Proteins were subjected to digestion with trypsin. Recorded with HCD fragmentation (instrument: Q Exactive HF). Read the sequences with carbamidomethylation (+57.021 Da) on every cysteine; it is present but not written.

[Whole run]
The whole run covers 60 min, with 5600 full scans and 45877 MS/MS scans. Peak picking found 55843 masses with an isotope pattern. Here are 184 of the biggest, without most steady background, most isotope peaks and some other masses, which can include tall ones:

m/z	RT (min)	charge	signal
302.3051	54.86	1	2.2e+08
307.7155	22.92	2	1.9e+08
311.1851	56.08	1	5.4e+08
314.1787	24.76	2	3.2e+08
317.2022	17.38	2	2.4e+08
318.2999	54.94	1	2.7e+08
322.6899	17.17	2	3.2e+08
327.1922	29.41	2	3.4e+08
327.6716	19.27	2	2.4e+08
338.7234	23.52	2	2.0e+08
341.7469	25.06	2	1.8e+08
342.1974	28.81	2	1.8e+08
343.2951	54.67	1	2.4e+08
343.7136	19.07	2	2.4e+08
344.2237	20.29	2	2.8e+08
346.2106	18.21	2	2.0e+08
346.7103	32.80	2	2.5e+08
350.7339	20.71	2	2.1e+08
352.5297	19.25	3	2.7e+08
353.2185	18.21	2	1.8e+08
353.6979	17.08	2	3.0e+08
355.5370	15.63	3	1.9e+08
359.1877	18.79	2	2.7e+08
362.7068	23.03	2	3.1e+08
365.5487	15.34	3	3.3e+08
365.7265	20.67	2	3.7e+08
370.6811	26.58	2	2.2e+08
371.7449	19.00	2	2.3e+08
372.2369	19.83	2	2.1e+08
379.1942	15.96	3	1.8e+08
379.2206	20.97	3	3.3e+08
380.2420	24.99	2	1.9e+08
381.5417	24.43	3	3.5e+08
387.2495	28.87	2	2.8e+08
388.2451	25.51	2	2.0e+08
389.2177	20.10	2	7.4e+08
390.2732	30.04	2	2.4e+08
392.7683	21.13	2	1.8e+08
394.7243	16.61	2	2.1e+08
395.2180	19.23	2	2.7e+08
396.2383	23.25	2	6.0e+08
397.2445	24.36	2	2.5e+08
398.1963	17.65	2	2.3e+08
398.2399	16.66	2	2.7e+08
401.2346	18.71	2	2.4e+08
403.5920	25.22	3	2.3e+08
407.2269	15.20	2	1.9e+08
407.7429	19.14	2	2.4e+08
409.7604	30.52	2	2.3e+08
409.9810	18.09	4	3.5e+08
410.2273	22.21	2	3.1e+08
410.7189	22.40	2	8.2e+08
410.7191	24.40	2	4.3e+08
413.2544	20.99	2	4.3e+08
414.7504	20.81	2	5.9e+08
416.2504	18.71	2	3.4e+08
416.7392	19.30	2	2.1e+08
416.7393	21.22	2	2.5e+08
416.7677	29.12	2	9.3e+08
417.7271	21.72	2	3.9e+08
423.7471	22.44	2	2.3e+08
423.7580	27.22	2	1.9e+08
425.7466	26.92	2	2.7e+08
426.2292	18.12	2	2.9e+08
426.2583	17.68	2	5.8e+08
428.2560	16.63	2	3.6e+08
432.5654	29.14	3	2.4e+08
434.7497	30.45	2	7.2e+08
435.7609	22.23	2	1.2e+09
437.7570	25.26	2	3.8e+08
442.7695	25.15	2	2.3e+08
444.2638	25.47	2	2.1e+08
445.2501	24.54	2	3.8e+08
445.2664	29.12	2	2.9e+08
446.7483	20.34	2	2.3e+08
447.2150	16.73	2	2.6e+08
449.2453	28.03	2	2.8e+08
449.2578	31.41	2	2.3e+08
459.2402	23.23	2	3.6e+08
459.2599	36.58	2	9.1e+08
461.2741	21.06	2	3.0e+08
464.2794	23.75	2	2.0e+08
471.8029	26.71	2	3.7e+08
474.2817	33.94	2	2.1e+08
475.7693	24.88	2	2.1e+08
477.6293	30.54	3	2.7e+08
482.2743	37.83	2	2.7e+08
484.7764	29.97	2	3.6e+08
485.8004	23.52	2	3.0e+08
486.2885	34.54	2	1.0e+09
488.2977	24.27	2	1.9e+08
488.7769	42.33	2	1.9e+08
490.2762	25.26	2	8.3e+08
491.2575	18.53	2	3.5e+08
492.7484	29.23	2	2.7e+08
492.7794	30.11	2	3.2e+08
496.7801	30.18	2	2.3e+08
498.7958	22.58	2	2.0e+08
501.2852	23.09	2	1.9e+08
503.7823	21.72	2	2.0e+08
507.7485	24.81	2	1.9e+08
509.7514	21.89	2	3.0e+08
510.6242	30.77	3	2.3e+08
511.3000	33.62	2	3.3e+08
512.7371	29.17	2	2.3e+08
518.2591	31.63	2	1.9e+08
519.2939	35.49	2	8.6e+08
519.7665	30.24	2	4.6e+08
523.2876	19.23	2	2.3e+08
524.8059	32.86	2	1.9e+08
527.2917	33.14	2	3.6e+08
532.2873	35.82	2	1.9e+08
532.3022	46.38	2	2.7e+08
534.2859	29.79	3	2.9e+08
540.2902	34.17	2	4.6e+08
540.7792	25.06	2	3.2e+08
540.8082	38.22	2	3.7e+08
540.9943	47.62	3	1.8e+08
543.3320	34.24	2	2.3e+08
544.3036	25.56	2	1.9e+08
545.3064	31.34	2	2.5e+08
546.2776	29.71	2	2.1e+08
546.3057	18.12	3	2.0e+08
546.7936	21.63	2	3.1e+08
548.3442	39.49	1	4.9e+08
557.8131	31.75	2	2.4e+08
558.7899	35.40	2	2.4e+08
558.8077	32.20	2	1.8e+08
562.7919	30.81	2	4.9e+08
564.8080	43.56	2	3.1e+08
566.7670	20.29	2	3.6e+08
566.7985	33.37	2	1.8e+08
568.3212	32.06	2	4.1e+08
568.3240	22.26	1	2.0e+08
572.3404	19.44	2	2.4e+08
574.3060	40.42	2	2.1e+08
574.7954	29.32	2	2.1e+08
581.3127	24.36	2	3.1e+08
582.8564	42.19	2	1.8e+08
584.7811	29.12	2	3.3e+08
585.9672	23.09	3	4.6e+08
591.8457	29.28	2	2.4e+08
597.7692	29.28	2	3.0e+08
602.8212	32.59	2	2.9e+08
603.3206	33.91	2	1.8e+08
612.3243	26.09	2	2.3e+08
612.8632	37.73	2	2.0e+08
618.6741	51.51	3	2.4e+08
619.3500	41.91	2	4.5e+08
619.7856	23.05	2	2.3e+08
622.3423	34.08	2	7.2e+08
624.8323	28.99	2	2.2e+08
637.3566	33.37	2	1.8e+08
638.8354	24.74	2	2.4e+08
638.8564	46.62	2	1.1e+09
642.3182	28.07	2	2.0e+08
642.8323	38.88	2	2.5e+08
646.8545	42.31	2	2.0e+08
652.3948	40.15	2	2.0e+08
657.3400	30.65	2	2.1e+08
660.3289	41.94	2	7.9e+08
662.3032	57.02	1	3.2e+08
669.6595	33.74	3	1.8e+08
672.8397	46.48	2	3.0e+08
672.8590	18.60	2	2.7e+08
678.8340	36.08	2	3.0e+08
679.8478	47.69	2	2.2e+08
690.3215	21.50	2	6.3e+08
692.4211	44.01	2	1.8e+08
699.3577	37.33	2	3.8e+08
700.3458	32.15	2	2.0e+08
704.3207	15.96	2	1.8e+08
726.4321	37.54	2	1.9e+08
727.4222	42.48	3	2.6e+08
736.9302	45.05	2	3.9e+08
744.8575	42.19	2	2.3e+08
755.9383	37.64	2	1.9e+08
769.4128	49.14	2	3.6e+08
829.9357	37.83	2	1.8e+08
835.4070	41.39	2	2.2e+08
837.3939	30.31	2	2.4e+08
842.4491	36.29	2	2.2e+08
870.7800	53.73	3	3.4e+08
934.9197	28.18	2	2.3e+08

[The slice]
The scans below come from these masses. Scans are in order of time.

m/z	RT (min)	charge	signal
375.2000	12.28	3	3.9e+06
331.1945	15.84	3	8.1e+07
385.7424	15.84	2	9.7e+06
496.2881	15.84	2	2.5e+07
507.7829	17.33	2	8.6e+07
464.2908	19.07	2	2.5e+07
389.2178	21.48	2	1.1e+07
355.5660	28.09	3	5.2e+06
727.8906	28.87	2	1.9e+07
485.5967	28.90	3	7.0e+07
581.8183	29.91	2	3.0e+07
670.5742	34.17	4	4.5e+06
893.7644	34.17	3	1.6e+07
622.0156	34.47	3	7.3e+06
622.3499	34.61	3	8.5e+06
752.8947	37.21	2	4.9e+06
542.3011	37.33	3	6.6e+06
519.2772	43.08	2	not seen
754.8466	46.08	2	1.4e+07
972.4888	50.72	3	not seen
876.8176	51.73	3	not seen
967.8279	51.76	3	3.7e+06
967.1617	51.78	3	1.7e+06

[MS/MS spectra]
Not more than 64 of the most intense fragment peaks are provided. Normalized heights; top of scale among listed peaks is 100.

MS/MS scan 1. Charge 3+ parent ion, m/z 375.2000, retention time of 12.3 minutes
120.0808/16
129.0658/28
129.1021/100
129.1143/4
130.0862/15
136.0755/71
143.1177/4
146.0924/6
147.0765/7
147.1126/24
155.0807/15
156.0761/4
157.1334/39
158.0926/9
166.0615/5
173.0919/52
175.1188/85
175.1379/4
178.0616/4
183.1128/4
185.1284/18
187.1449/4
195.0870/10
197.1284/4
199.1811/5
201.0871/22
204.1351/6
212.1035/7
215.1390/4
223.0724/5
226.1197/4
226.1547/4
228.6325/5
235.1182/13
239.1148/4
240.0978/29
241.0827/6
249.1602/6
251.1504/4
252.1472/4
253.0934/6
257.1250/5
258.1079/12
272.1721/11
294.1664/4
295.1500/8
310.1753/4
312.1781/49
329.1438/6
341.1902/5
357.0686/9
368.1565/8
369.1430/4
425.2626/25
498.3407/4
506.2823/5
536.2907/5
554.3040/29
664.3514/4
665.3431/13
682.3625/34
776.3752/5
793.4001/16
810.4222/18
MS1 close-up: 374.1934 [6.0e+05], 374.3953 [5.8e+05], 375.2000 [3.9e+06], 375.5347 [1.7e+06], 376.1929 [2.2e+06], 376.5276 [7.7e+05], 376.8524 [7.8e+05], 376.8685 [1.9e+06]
Proposed peptide: IAEQQEIHR
Estimated confidence: 99%
Close rivals: nothing close
Peak identities: imm. R 129.1143, a2 157.1334, y1-NH3 158.0926, y1 175.1188, b2 185.1284, y2-H2O 294.1664, y2-NH3 295.1500, y2 312.1781, int. AEQ 329.1438, y3 425.2626, y4-H2O 536.2907, y4 554.3040, y5-H2O 664.3514, y5-NH3 665.3431, y5 682.3625, y6-NH3 793.4001, y6 810.4222

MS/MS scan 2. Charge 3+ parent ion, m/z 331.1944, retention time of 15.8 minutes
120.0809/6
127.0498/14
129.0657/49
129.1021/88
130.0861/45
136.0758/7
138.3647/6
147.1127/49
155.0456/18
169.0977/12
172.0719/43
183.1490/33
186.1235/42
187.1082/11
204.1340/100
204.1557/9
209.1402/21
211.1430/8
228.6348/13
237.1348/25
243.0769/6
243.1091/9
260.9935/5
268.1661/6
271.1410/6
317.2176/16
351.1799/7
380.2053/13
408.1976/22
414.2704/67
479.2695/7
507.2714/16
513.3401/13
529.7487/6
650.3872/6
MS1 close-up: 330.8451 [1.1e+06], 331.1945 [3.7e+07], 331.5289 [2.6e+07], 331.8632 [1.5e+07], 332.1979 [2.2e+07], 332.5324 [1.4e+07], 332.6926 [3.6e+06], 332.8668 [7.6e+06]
Proposed peptide: AGNVHVPIGK
Estimated confidence: 99%
Close rivals: nothing close
Peak identities: b2 129.0657, y1-H2O 129.1021, y1-NH3 130.0861, y1 147.1127, int. GN 172.0719, int. PI-CO 183.1490, y2-H2O 186.1235, y2-NH3 187.1082, y2 204.1340, int. VH-CO 209.1402, int. PI 211.1430, int. VH 237.1348, b3 243.1091, int. PIG 268.1661, int. GNV 271.1410, y3 317.2176, int. NVH 351.1799, int. GNVH 408.1976, y4 414.2704, y5 513.3401

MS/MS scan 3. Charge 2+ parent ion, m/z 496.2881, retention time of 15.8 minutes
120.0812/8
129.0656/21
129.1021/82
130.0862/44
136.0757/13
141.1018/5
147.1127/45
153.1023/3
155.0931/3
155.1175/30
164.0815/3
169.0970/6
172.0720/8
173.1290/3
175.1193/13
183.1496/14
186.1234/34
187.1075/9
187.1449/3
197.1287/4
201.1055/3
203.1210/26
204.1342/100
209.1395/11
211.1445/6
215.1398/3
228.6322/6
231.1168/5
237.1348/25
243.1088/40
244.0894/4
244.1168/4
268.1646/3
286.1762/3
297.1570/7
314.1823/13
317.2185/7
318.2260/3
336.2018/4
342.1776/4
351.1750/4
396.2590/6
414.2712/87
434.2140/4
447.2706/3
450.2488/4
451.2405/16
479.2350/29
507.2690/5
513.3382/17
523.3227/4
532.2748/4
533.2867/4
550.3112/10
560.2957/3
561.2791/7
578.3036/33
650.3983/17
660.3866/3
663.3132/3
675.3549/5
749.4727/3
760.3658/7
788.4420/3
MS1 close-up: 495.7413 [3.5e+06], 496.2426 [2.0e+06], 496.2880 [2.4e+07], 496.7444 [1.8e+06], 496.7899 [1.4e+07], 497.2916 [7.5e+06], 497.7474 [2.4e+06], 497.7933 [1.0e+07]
The same neutral mass as scan 2, in a different charge state and at about the same time. Shared peaks include that scan's b2, b3, y1, y2, y3, y4 and y5.
Proposed peptide: AGNVHVPIGK
Estimated confidence: 99%
Close rivals: nothing close
Peak identities: b2 129.0656, y1-H2O 129.1021, y1-NH3 130.0862, y1 147.1127, int. GN 172.0720, int. PI-CO 183.1496, y2-H2O 186.1234, y2-NH3 187.1075, int. VP 197.1287, y2 204.1342, int. VH-CO 209.1395, int. PI 211.1445, b5-H2O++ 231.1168, int. VH 237.1348, b3 243.1088, int. PIG 268.1646, a4 314.1823, y3 317.2185, int. VHV 336.2018, b4 342.1776, int. NVH 351.1750, y4-H2O 396.2590, y4 414.2712, int. HVPI 447.2706, int. NVHV 450.2488, a5 451.2405, b5 479.2350, y5 513.3382, a6 550.3112, b6-H2O 560.2957, b6-NH3 561.2791, b6 578.3036, y6 650.3983, b7 675.3549, y7 749.4727, b8 788.4420

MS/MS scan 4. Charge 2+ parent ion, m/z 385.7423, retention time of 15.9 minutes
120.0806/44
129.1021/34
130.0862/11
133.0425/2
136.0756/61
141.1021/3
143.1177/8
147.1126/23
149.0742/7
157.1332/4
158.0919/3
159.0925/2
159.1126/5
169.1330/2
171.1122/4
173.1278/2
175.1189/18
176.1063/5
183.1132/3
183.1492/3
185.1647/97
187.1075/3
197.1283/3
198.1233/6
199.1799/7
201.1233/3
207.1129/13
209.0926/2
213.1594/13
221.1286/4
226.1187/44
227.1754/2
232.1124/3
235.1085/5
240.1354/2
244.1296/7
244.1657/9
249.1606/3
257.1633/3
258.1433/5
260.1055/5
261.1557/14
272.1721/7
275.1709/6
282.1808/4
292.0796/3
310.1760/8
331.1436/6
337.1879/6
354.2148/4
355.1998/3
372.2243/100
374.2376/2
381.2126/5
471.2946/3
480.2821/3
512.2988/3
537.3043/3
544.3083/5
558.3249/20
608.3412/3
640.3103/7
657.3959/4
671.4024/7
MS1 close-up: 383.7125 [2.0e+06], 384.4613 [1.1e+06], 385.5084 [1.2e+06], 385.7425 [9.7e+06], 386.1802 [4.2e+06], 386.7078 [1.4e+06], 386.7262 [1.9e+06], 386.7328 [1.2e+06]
Proposed peptide: VISVPQK
Estimated confidence: 99%
Close rivals: nothing close
Peak identities: y1-H2O 129.1021, y1-NH3 130.0862, y1 147.1126, int. SV-CO 159.1126, int. VP-CO 169.1330, int. IS-CO 173.1278, int. IS-H2O 183.1132, a2 185.1647, int. SV 187.1075, int. VP 197.1283, int. PQ-CO 198.1233, int. IS 201.1233, b2 213.1594, int. PQ 226.1187, y2-NH3 258.1433, y2 275.1709, b3-H2O 282.1808, y3-H2O 354.2148, y3-NH3 355.1998, y3 372.2243, y4 471.2946, y5 558.3249, y6 671.4024

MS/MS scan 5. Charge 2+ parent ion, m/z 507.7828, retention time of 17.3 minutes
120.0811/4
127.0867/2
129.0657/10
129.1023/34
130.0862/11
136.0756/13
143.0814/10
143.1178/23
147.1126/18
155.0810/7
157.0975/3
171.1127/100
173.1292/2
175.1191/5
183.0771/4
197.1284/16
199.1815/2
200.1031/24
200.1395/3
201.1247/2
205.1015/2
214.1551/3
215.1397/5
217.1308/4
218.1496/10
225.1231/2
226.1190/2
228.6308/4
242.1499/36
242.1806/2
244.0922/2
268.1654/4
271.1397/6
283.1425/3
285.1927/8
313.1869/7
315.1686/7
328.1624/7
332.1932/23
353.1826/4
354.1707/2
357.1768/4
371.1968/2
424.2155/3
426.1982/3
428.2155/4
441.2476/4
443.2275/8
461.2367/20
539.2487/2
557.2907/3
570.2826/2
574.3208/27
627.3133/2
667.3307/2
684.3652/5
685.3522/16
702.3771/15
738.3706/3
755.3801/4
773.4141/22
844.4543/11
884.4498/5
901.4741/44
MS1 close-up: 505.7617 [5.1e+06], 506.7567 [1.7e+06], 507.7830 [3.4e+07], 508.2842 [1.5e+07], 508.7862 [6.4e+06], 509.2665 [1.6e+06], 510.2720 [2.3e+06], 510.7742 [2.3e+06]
Proposed peptide: IGAAQLENAK
Estimated confidence: 99%
Close rivals: nothing close
Peak identities: int. GA 129.0657, y1-H2O 129.1023, y1-NH3 130.0862, int. AA 143.0814, a2 143.1178, y1 147.1126, b2 171.1127, int. AQ 200.1031, y2-H2O 200.1395, y2-NH3 201.1247, a3 214.1551, y2 218.1496, b3 242.1499, int. EN 244.0922, int. AAQ 271.1397, a4 285.1927, b4 313.1869, y3-NH3 315.1686, int. GAAQ 328.1624, y3 332.1932, int. LEN 357.1768, b5-NH3 424.2155, int. LENA 428.2155, b5 441.2476, y4-H2O 443.2275, y4 461.2367, y5-NH3 557.2907, y5 574.3208, y6-H2O 684.3652, y6-NH3 685.3522, y6 702.3771, y7 773.4141, y8 844.4543, y9-NH3 884.4498, y9 901.4741

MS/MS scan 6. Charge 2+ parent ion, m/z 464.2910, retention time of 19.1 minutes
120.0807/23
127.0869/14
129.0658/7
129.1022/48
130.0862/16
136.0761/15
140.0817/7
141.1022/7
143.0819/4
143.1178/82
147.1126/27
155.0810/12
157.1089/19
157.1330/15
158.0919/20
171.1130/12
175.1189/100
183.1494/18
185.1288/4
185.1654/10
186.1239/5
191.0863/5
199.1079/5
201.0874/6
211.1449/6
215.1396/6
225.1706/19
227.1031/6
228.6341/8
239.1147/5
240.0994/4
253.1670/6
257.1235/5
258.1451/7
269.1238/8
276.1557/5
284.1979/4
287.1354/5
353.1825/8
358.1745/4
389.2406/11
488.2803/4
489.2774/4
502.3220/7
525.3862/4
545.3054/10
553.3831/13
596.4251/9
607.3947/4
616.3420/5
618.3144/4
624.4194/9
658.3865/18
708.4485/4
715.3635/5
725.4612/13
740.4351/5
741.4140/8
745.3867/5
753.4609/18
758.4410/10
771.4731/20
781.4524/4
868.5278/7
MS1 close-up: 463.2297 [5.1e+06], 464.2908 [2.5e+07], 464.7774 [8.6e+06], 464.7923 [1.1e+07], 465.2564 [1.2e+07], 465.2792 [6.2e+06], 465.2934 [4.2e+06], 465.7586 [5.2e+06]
Proposed peptide: RILGLAER
Estimated confidence: 99%
Close rivals: nothing close
Peak identities: y1-H2O 157.1089, y1-NH3 158.0919, y1 175.1189, b2-NH3 253.1670, int. ILG 284.1979, y2-NH3 287.1354, y3-NH3 358.1745, y4 488.2803, a5 525.3862, y5 545.3054, b5 553.3831, a6 596.4251, b6-NH3 607.3947, b6 624.4194, y6 658.3865, b7 753.4609, y7 771.4731

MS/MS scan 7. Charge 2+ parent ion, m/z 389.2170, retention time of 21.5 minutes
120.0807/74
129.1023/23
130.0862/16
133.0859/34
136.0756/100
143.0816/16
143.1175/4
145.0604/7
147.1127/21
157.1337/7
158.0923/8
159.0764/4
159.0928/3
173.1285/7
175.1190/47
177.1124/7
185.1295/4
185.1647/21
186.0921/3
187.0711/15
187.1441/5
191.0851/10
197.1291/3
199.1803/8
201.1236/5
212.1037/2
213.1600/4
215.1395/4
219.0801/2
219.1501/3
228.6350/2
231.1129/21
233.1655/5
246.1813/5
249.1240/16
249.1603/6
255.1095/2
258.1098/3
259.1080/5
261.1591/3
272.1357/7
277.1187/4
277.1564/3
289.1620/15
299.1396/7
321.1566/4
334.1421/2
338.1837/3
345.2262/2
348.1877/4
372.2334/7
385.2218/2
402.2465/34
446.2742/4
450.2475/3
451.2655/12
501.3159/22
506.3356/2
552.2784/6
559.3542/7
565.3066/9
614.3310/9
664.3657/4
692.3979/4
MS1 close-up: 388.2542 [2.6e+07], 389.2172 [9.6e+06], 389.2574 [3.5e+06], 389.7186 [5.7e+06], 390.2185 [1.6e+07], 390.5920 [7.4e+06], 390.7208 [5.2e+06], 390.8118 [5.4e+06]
Proposed peptide: EFVGIGR
Estimated confidence: 65%
Close rivals: nothing close
Peak identities: imm. F 120.0807, y1-NH3 158.0923, y1 175.1190, a2 249.1240, b2-H2O 259.1080, b2 277.1187, y3 345.2262, y4-NH3 385.2218, y4 402.2465, y5 501.3159

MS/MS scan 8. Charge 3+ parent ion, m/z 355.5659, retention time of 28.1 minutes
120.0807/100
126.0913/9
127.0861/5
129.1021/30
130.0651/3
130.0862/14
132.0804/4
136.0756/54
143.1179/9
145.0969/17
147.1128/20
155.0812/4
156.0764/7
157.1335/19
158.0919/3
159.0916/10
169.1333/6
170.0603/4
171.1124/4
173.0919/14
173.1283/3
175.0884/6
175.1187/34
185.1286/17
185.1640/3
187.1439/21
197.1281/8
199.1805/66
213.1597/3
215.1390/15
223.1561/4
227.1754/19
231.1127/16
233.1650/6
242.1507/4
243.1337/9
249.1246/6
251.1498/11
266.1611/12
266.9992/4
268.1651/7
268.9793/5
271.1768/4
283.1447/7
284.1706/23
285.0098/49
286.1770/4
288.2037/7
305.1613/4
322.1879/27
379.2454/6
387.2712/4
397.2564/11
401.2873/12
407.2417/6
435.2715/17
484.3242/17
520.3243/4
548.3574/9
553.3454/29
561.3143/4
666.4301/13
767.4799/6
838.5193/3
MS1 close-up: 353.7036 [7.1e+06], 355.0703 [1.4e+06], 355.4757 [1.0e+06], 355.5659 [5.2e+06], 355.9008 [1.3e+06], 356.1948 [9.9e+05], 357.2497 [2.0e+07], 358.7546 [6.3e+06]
Proposed peptide: LLATLGVLHK
Estimated confidence: 99%
Close rivals: nothing close
Peak identities: y1-H2O 129.1021, y1-NH3 130.0862, y1 147.1128, a2 199.1805, b2 227.1754, y2-H2O 266.1611, int. LAT-H2O 268.1651, y2 284.1706, int. LAT 286.1770, y3-H2O 379.2454, y3 397.2564, int. GVLH 407.2417, y5 553.3454, y6 666.4301, y7 767.4799, y8 838.5193

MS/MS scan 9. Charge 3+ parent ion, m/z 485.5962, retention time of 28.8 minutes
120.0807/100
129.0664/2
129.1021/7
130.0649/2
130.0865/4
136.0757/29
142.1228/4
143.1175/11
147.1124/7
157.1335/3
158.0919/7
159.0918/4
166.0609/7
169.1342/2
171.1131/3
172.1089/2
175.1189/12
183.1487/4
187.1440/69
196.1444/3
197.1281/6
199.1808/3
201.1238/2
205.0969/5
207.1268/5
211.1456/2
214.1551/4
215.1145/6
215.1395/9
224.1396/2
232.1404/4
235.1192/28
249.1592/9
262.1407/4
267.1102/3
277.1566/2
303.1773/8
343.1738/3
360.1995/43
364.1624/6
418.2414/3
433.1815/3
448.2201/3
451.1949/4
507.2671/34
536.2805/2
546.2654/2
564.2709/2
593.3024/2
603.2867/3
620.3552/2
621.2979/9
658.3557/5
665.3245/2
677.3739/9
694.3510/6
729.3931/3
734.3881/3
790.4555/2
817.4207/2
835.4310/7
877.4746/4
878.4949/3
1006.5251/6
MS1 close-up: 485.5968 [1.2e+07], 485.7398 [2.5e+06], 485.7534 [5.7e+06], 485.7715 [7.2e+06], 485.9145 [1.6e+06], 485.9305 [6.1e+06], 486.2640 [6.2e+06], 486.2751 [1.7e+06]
Proposed peptide: TIPHESIGIFGAGR
Estimated confidence: 99%
Close rivals: nothing close
Peak identities: imm. F 120.0807, int. GA 129.0664, int. IG-CO 143.1175, y1-NH3 158.0919, int. IG 171.1131, y1 175.1189, int. IP-CO 183.1487, a2 187.1440, b2-H2O 197.1281, int. SI 201.1238, int. FG 205.0969, int. IP 211.1456, y2-NH3 215.1145, b2 215.1395, y2 232.1404, int. PH 235.1192, int. HE 267.1102, y3 303.1773, y4-NH3 343.1738, y4 360.1995, int. PHE 364.1624, int. PHES 451.1949, y5 507.2671, y6 620.3552, int. PHESIG 621.2979, b6 665.3245, y7 677.3739, y8 790.4555, b8-H2O 817.4207, b8 835.4310, y10 1006.5251

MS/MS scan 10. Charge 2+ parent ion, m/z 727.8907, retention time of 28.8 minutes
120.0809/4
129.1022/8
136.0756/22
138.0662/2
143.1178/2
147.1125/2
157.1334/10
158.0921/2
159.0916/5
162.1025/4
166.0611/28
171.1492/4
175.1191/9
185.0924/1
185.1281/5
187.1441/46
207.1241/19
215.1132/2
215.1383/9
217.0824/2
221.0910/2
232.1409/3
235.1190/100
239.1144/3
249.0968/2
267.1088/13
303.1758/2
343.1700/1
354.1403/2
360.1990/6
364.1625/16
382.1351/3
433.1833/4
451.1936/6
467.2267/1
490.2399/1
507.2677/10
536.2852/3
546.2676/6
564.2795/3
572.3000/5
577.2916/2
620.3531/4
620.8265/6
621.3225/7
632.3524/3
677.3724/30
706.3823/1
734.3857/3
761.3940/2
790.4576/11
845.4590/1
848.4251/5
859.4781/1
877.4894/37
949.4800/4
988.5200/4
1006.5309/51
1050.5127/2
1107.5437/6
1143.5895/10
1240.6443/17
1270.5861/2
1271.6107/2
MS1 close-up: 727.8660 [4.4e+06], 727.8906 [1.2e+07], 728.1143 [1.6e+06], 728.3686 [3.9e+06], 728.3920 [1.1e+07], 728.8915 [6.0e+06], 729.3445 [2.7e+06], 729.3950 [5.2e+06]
The same neutral mass as scan 9, in a different charge state and at about the same time. Recurring here: scan 9's y2, y3, y4, y5, y6, y7, y8 and y10.
Proposed peptide: TIPHESIGIFGAGR
Estimated confidence: 99%
Close rivals: nothing close
Peak identities: imm. F 120.0809, y1-NH3 158.0921, y1 175.1191, a2 187.1441, int. PH-CO 207.1241, y2-NH3 215.1132, b2 215.1383, int. ES 217.0824, y2 232.1409, int. PH 235.1190, int. HE-CO 239.1144, int. HE-H2O 249.0968, int. HE 267.1088, y3 303.1758, y4-NH3 343.1700, int. HES 354.1403, y4 360.1990, int. PHE 364.1625, int. PHES 451.1936, int. HESI 467.2267, y5-NH3 490.2399, y5 507.2677, int. PHESI 564.2795, y11++ 572.3000, y6 620.3531, y12++ 620.8265, y12++ M+1 621.3225, y7 677.3724, y8 790.4576, y9-H2O 859.4781, y9 877.4894, y10-H2O 988.5200, y10 1006.5309, y11 1143.5895, y12 1240.6443
Likely also present: ALYGTTSETAVWR, charge 2, m/z 727.87; its peaks: b2 185.1281, y5 632.3524, y6 761.3940, y7 848.4251, y8 949.4800, y10 1107.5437

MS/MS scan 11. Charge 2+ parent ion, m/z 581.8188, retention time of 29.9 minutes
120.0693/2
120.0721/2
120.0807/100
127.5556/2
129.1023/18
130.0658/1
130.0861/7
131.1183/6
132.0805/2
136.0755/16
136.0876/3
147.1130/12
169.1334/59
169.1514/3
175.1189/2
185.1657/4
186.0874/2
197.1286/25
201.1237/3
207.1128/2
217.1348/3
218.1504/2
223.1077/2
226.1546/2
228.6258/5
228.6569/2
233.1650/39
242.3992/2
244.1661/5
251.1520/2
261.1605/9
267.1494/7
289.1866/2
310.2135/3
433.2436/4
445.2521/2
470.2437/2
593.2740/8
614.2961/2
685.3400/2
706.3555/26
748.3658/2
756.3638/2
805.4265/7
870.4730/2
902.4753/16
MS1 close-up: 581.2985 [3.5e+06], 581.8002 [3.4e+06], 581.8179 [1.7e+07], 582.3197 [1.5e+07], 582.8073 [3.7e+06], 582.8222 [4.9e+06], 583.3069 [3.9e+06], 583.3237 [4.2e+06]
Proposed peptide: IFPVLCGSAAK
Estimated confidence: 99%
Close rivals: nothing close
Peak identities: imm. F 120.0807, y1-H2O 129.1023, y1-NH3 130.0861, y1 147.1130, int. PV-CO 169.1334, int. PV 197.1286, y2-NH3 201.1237, y2 218.1504, a2 233.1650, b2 261.1605, y3 289.1866, int. PVL 310.2135, y5 433.2436, int. PVLC 470.2437, y6 593.2740, int. PVLCGS 614.2961, y7 706.3555, y8 805.4265, y9 902.4753

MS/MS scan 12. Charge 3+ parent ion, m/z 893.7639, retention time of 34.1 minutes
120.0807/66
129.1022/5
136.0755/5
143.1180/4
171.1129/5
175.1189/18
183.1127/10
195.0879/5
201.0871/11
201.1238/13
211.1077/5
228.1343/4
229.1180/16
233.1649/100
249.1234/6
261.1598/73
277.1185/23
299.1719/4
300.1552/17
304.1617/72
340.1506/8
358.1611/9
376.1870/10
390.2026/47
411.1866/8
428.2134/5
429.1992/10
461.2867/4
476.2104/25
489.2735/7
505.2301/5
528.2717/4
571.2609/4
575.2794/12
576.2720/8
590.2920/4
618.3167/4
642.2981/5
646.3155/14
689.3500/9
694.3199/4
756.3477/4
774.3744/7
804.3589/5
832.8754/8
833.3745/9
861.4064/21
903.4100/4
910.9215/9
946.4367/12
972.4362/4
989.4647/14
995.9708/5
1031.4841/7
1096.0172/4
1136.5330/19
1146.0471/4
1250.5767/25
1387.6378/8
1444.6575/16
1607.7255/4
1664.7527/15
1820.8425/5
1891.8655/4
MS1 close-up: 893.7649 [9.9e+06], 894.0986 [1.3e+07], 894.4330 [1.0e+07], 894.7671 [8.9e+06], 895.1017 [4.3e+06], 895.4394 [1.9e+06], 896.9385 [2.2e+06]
Proposed peptide: LFEVEAVAGVGYGHNFQSQAVGDER
Estimated confidence: 99%
Close rivals: nothing close
Peak identities: imm. F 120.0807, imm. Y 136.0755, int. AV-CO 143.1180, int. AV 171.1129, y1 175.1189, int. GH 195.0879, int. EA 201.0871, int. EV-CO 201.1238, int. EV-H2O 211.1077, int. VAG 228.1343, int. EV 229.1180, a2 233.1649, int. FE-CO 249.1234, b2 261.1598, int. FE 277.1185, int. QAV 299.1719, int. VEA 300.1552, y2 304.1617, int. EVE-H2O 340.1506, int. EVE 358.1611, int. FEV 376.1870, b3 390.2026, int. EVEA 429.1992, y4 476.2104, b4 489.2735, int. FEVE 505.2301, y5 575.2794, b5 618.3167, y6 646.3155, b6 689.3500, y12++ 694.3199, y7 774.3744, y14++ 804.3589, y15++ 832.8754, y15++ M+1 833.3745, y8 861.4064, y17++ 910.9215, y18++ 946.4367, y9-NH3 972.4362, y9 989.4647, y19++ 995.9708, y20++ 1031.4841, y21++ 1096.0172, y10 1136.5330, y11 1250.5767, y12 1387.6378, y13 1444.6575, y14 1607.7255, y15 1664.7527, y17 1820.8425, y18 1891.8655

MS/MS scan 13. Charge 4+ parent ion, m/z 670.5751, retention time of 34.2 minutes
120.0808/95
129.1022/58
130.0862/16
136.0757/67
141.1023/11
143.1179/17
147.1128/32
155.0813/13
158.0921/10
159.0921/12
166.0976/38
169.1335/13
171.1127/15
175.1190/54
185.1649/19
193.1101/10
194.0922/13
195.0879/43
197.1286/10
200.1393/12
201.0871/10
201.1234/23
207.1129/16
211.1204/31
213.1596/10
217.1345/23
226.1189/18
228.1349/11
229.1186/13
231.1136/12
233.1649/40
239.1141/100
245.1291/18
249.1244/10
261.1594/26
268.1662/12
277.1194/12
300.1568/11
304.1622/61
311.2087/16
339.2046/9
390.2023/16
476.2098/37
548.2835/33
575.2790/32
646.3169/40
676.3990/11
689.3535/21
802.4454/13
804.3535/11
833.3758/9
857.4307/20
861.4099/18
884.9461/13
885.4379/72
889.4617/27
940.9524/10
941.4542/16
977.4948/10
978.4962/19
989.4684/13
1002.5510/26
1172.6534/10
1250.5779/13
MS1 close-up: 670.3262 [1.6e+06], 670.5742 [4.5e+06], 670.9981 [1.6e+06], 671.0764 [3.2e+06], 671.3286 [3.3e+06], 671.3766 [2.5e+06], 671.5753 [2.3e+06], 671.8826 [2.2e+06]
The same neutral mass as scan 12, at another charge and at about the same time. Shared peaks include scan 12's y1, y2, y4, y5, y6, y8, y9 and y11.
Proposed peptide: LFEVEAVAGVGYGHNFQSQAVGDER
Estimated confidence: 99%
Close rivals: nothing close
Peak identities: imm. F 120.0808, imm. Y 136.0757, y1-NH3 158.0921, y1 175.1190, int. VAG 228.1349, a2 233.1649, b2 261.1594, int. VEA 300.1568, y2 304.1622, b3 390.2023, y4 476.2098, y5 575.2790, y6 646.3169, b6 689.3535, y8 861.4099, y9 989.4684, y11 1250.5779

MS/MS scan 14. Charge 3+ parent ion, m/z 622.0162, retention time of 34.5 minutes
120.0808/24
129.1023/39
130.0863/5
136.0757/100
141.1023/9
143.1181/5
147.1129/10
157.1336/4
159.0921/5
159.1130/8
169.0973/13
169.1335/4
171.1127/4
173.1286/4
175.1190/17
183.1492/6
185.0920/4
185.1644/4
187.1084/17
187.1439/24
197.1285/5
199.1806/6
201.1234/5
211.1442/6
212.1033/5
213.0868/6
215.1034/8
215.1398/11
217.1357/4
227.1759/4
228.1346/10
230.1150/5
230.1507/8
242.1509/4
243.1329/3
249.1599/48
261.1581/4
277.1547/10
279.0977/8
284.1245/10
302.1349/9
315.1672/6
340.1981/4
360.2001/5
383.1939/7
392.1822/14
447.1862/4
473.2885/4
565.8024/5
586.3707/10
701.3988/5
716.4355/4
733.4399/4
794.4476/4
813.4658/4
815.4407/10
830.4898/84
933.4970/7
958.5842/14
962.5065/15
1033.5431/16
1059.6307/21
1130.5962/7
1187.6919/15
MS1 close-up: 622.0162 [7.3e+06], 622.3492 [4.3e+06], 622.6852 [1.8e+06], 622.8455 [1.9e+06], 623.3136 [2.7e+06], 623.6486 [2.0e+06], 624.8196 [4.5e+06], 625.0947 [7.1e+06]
Proposed peptide: LYDVSVQTKPFGIQIR
Estimated confidence: 99%
Close rivals: nothing close
Peak identities: imm. F 120.0808, imm. Y 136.0757, int. GI-CO 143.1181, int. VS-CO 159.1130, int. VS-H2O 169.0973, int. GI 171.1127, y1 175.1190, int. VS 187.1084, int. QT-H2O 212.1033, int. DV 215.1034, int. VQ 228.1346, int. QT 230.1150, int. TK 230.1507, int. IQ 242.1509, a2 249.1599, b2 277.1547, int. YD 279.0977, int. DVS-H2O 284.1245, int. DVS 302.1349, int. SVQ 315.1672, b3 392.1822, y5 586.3707, y6 733.4399, y14++ 794.4476, y7-NH3 813.4658, y7 830.4898, y8 958.5842, y9 1059.6307, y10 1187.6919

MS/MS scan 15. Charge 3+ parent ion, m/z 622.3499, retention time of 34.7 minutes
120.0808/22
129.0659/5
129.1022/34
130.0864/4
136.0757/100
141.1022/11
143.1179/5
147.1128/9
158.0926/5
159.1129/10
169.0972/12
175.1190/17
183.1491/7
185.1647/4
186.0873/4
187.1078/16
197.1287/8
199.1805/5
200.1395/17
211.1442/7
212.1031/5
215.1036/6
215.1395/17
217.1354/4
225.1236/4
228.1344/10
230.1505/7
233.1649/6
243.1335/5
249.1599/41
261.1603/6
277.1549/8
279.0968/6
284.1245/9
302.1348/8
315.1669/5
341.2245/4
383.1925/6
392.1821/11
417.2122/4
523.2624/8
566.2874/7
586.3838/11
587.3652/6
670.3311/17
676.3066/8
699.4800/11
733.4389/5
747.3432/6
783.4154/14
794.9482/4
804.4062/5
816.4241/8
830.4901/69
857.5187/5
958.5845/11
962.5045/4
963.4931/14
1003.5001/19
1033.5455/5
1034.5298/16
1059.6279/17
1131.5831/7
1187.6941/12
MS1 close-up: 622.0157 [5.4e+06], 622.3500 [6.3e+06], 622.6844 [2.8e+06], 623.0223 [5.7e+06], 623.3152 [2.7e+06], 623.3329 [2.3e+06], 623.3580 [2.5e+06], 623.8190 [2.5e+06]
Proposed peptide: LYDVSVQTKPFGIQIR with an M+1 precursor
Estimated confidence: 99%
Close rivals: nothing close
Peak identities: imm. F 120.0808, imm. Y 136.0757, y1-NH3 158.0926, int. VS-CO 159.1129, int. VS-H2O 169.0972, y1 175.1190, int. VS 187.1078, int. VQ-CO 200.1395, int. DV 215.1036, int. VQ 228.1344, int. TK 230.1505, a2 249.1599, b2 277.1549, int. YD 279.0968, int. DVS-H2O 284.1245, int. DVS 302.1348, int. SVQ 315.1669, b3 392.1821, y6 733.4389, y7 830.4901, y8 958.5845, y9 1059.6279, y10 1187.6941

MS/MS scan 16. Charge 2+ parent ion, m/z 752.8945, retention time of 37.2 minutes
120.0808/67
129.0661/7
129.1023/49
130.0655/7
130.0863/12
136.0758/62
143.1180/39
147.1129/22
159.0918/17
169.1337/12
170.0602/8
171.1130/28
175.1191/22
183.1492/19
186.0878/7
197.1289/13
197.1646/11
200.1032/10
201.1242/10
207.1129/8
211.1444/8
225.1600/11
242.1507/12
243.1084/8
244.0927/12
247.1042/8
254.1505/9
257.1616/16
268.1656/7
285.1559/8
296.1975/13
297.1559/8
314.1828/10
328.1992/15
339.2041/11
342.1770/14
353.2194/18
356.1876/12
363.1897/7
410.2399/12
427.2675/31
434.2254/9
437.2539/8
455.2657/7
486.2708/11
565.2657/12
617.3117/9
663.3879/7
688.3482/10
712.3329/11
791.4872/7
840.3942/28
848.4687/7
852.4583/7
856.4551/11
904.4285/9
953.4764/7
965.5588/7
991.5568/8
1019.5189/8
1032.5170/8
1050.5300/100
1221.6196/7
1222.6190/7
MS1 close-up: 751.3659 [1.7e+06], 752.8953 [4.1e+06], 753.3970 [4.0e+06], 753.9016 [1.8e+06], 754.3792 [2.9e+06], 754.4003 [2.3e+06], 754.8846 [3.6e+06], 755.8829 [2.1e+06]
Proposed peptide: GLAGGVPIGAFMATDK
Estimated confidence: 99%
Close rivals: nothing close
Peak identities: imm. F 120.0808, y1-H2O 129.1023, y1-NH3 130.0863, a2 143.1180, y1 147.1129, b2 171.1130, int. AGG 186.0878, b3 242.1507, int. GVP 254.1505, int. PIG 268.1656, int. AGGV 285.1559, int. PIGA 339.2041, y3 363.1897, a6 427.2675, y4 434.2254, b6-H2O 437.2539, b6 455.2657, int. PIGAF 486.2708, y5 565.2657, int. PIGAFM 617.3117, y6 712.3329, y8 840.3942, y9 953.4764, y10-H2O 1032.5170, y10 1050.5300

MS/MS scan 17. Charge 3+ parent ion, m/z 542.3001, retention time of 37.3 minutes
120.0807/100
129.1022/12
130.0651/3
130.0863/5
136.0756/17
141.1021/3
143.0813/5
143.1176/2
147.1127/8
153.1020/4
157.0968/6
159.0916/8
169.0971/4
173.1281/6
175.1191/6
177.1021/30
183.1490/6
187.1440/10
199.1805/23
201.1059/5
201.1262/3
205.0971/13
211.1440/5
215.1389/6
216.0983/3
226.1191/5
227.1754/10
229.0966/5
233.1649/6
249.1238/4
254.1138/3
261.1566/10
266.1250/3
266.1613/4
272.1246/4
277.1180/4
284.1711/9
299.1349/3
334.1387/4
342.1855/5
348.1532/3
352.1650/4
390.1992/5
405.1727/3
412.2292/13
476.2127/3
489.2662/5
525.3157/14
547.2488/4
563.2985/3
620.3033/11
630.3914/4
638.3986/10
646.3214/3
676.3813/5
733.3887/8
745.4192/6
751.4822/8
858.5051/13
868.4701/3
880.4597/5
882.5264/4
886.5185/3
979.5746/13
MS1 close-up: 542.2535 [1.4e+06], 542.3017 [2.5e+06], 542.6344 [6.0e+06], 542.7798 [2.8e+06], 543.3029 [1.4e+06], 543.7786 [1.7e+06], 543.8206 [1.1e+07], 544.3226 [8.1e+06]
Proposed peptide: VGFEAAAPMLIIGAHK
Estimated confidence: 99%
Close rivals: nothing close
Peak identities: imm. F 120.0807, a2 129.1022, y1-NH3 130.0863, y1 147.1127, b2 157.0968, int. EAA-H2O 254.1138, int. GAH 266.1250, y2-H2O 266.1613, int. EAA 272.1246, y2 284.1711, int. GFE 334.1387, int. PML 342.1855, int. FEA 348.1532, y4 412.2292, y5 525.3157, y6 638.3986, b7 646.3214, y7 751.4822, y8 882.5264, y9 979.5746

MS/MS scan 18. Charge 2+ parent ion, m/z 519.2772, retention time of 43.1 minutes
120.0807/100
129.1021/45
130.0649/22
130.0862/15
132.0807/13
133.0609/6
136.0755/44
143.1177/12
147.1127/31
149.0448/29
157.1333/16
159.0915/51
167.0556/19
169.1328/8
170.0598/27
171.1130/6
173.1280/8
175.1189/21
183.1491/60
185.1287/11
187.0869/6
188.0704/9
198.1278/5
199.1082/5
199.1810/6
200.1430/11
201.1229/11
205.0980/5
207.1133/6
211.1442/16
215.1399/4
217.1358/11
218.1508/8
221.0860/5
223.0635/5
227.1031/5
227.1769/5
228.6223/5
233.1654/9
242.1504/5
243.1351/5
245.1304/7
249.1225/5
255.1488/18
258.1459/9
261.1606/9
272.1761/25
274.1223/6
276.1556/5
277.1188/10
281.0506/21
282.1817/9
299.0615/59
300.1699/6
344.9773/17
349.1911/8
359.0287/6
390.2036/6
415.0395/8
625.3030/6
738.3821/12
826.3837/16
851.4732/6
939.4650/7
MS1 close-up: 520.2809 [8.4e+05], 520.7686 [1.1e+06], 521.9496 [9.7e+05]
Proposed peptide: WLLFEMAK
Estimated confidence: 99%
Close rivals: nothing close
Peak identities: imm. F 120.0807, y1-H2O 129.1021, y1-NH3 130.0862, y1 147.1127, imm. W 159.0915, y2-NH3 201.1229, y2 218.1508, a2 272.1761, b2 300.1699, y3 349.1911, int. LFE 390.2036, y5 625.3030, y6 738.3821, y7 851.4732

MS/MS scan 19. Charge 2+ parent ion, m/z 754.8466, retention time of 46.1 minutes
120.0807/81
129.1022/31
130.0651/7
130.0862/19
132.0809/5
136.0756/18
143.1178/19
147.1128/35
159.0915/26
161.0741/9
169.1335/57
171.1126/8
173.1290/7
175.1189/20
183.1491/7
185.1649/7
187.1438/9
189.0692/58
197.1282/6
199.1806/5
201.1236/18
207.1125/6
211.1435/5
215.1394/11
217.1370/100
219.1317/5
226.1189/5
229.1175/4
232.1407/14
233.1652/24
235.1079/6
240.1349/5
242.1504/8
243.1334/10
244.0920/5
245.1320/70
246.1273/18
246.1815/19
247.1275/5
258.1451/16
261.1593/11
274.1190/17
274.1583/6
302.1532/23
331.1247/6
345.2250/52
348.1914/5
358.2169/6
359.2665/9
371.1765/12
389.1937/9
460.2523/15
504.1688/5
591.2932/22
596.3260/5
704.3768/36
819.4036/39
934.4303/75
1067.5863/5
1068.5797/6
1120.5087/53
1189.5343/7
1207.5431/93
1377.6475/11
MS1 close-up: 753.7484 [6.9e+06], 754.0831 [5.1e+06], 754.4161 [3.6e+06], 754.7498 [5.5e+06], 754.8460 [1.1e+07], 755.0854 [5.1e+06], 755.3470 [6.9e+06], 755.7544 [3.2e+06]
Proposed peptide: MGISWDDLMDLGR
Estimated confidence: 99%
Close rivals: nothing close
Peak identities: int. GI-CO 143.1178, imm. W 159.0915, a2 161.0741, int. GI 171.1126, int. IS-CO 173.1290, y1 175.1189, b2 189.0692, int. IS 201.1236, int. LM-CO 217.1370, int. DL 229.1175, y2 232.1407, int. GIS-H2O 240.1349, int. LM 245.1320, int. GIS 258.1451, int. SW 274.1190, a3 274.1583, b3 302.1532, y3 345.2250, b4-H2O 371.1765, y4 460.2523, y5 591.2932, y6 704.3768, y7 819.4036, y8 934.4303, y9 1120.5087, y10-H2O 1189.5343, y10 1207.5431, y12 1377.6475

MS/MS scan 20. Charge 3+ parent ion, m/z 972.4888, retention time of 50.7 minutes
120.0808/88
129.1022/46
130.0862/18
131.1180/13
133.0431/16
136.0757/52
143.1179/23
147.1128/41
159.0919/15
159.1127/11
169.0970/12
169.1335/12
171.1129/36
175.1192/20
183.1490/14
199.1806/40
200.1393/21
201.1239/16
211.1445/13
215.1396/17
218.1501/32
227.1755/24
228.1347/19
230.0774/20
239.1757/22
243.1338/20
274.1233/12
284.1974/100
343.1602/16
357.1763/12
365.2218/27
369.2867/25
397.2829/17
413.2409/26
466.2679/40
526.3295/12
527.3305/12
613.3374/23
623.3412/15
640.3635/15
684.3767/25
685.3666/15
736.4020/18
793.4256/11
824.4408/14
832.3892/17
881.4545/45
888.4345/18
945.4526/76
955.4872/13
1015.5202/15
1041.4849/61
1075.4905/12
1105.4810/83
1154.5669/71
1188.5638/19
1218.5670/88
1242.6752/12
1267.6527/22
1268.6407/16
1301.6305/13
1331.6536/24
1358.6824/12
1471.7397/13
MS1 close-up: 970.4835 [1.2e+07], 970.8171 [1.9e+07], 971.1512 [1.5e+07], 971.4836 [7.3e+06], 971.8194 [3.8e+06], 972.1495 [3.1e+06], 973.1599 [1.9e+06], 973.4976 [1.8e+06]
Proposed peptide: IGIIENLM[+15.9949]DKVDNLILCGGM[+15.9949]AFTFAK
Estimated confidence: 90%
Close rivals: nothing close
Peak identities: imm. F 120.0808, y1-H2O 129.1022, y1-NH3 130.0862, imm. C(cam) 133.0431, a2 143.1179, y1 147.1128, b2 171.1129, int. II-CO 199.1806, y2-H2O 200.1393, y2-NH3 201.1239, int. IE-CO 215.1396, y2 218.1501, int. II 227.1755, int. NL 228.1347, int. DN 230.0774, int. IE 243.1338, int. LC 274.1233, b3 284.1974, int. DNL 343.1602, int. IEN 357.1763, y3 365.2218, a4 369.2867, b4 397.2829, int. GIIE 413.2409, y4 466.2679, b5 526.3295, y5 613.3374, b6-NH3 623.3412, b6 640.3635, y6 684.3767, y9-CH4SO 881.4545, y8 888.4345, y9 945.4526, b9 1015.5202, y10-CH4SO 1041.4849, y10 1105.4810, y11-CH4SO 1154.5669, y11 1218.5670, b11 1242.6752, y12-CH4SO 1267.6527, y12 1331.6536, b13 1471.7397

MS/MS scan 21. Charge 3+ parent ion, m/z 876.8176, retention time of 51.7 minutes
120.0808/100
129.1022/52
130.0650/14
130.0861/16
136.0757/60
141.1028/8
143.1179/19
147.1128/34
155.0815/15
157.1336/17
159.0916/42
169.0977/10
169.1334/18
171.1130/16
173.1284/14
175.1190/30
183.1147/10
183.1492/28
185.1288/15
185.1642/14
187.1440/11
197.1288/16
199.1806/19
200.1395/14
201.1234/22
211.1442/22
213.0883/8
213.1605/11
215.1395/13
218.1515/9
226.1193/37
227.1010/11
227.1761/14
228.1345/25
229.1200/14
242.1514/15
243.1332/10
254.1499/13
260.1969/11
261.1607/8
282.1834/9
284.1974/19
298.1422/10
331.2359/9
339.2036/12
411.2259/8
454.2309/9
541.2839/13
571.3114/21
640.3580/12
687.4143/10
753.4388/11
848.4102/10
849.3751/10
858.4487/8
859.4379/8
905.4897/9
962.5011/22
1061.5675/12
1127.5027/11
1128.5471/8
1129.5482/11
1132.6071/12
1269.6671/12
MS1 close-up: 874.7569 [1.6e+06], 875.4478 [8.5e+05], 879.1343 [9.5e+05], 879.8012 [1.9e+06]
Proposed peptide: GKGELLSIGDDIAIIAVGSMVQEAIK with an M+1 precursor
Estimated confidence: 90%
Close rivals: nothing close
Peak identities: y1-H2O 129.1022, y1-NH3 130.0861, y1 147.1128, b2-NH3 169.0977, b3-NH3 226.1193, y2 260.1969, y3 331.2359, y5-NH3 571.3114, y6 687.4143, y8 905.4897, y9 962.5011, y10 1061.5675, y11 1132.6071, b13 1269.6671

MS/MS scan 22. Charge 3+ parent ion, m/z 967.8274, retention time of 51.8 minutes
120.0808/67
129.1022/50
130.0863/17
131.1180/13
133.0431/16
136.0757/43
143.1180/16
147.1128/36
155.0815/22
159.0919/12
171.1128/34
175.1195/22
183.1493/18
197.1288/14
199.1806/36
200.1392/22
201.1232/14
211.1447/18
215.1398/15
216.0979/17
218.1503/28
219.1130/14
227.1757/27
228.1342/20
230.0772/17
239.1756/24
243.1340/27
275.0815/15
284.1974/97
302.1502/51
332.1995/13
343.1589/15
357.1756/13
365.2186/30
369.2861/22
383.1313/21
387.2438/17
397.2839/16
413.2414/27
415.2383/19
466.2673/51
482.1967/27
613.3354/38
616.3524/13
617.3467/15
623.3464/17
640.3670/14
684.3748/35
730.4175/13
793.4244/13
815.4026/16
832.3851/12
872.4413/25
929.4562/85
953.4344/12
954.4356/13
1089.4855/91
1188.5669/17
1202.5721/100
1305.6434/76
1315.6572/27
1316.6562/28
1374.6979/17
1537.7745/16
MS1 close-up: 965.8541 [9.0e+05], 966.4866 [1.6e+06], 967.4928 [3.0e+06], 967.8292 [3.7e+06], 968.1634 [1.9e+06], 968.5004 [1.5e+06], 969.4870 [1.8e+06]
Proposed peptide: IGIIENLM[+15.9949]DKVDN[+0.9840]LILCGGMAFTFAK with an M+1 precursor
Estimated confidence: 80%
Close rivals: IGIIENLM[+15.9949]DKVDNLILCGGMAFTFAK with an M+2 precursor (5%)
Deamidation and a 13C precursor both add about 1 Da.
Peak identities for the first candidate: imm. F 120.0808, y1-H2O 129.1022, y1-NH3 130.0863, imm. C(cam) 133.0431, a2 143.1180, y1 147.1128, b2 171.1128, int. II-CO 199.1806, y2-H2O 200.1392, y2-NH3 201.1232, int. IE-CO 215.1398, y2 218.1503, int. AF 219.1130, int. II 227.1757, int. NL 228.1342, int. IE 243.1340, int. CGG 275.0815, b3 284.1974, int. IEN 357.1756, y3 365.2186, a4 369.2861, b4 397.2839, int. GIIE 413.2414, y4 466.2673, y5 613.3354, b6-NH3 623.3464, b6 640.3670, y6 684.3748, y8 872.4413, y9 929.4562, y10 1089.4855, y11 1202.5721, y12 1315.6572, y12 M+1 1316.6562

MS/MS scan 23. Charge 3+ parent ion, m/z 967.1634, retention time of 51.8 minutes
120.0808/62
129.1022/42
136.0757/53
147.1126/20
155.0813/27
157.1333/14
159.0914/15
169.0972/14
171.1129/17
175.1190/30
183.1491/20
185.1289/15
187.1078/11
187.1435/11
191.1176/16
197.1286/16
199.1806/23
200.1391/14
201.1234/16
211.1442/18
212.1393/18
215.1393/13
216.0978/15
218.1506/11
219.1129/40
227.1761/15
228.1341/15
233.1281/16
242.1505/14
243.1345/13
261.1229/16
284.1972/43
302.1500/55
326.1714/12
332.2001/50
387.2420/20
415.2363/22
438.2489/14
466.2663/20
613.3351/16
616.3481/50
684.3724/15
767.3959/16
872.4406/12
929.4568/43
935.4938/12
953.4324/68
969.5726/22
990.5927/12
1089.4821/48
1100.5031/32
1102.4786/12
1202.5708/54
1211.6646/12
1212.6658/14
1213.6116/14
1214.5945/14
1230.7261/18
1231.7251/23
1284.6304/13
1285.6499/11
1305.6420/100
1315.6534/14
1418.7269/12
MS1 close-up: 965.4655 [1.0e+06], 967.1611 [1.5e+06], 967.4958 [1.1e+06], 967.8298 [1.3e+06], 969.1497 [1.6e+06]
Relative to scan 20, the neutral mass is about 15.98 Da lighter. Shared peaks include that scan's b2, b3, y1, y2, y4, y5 and y6. Shifted by that mass: that scan's y8 to 872.4406, y9 to 929.4568, y10 to 1089.4821, y11 to 1202.5708, y12 to 1315.6534.
Proposed peptide: IGIIENLM[+15.9949]DKVDNLILCGGMAFTFAK
Estimated confidence: 90%
Close rivals: nothing close
Peak identities: imm. F 120.0808, y1-H2O 129.1022, y1 147.1126, b2 171.1129, y2-H2O 200.1391, y2-NH3 201.1234, y2 218.1506, b3 284.1972, y4 466.2663, y5 613.3351, y6 684.3724, y8 872.4406, y9 929.4568, y10 1089.4821, y11 1202.5708, y12 1315.6534

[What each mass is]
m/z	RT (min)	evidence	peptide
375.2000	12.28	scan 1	IAEQQEIHR
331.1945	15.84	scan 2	AGNVHVPIGK
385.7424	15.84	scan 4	VISVPQK
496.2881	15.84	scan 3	AGNVHVPIGK
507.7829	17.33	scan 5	IGAAQLENAK
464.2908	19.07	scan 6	RILGLAER
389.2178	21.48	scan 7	EFVGIGR (uncertain)
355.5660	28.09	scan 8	LLATLGVLHK
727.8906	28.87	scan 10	TIPHESIGIFGAGR
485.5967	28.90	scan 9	TIPHESIGIFGAGR
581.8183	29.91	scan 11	IFPVLCGSAAK
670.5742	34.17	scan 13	LFEVEAVAGVGYGHNFQSQAVGDER
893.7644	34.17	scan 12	LFEVEAVAGVGYGHNFQSQAVGDER
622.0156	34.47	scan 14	LYDVSVQTKPFGIQIR
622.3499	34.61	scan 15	LYDVSVQTKPFGIQIR with an M+1 precursor
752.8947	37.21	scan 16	GLAGGVPIGAFMATDK
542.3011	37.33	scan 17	VGFEAAAPMLIIGAHK
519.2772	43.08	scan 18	WLLFEMAK
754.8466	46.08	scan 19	MGISWDDLMDLGR
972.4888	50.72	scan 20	IGIIENLM[+15.9949]DKVDNLILCGGM[+15.9949]AFTFAK
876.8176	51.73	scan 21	GKGELLSIGDDIAIIAVGSMVQEAIK with an M+1 precursor
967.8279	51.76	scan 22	IGIIENLM[+15.9949]DKVDN[+0.9840]LILCGGMAFTFAK with an M+1 precursor (uncertain)
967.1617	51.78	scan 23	IGIIENLM[+15.9949]DKVDNLILCGGMAFTFAK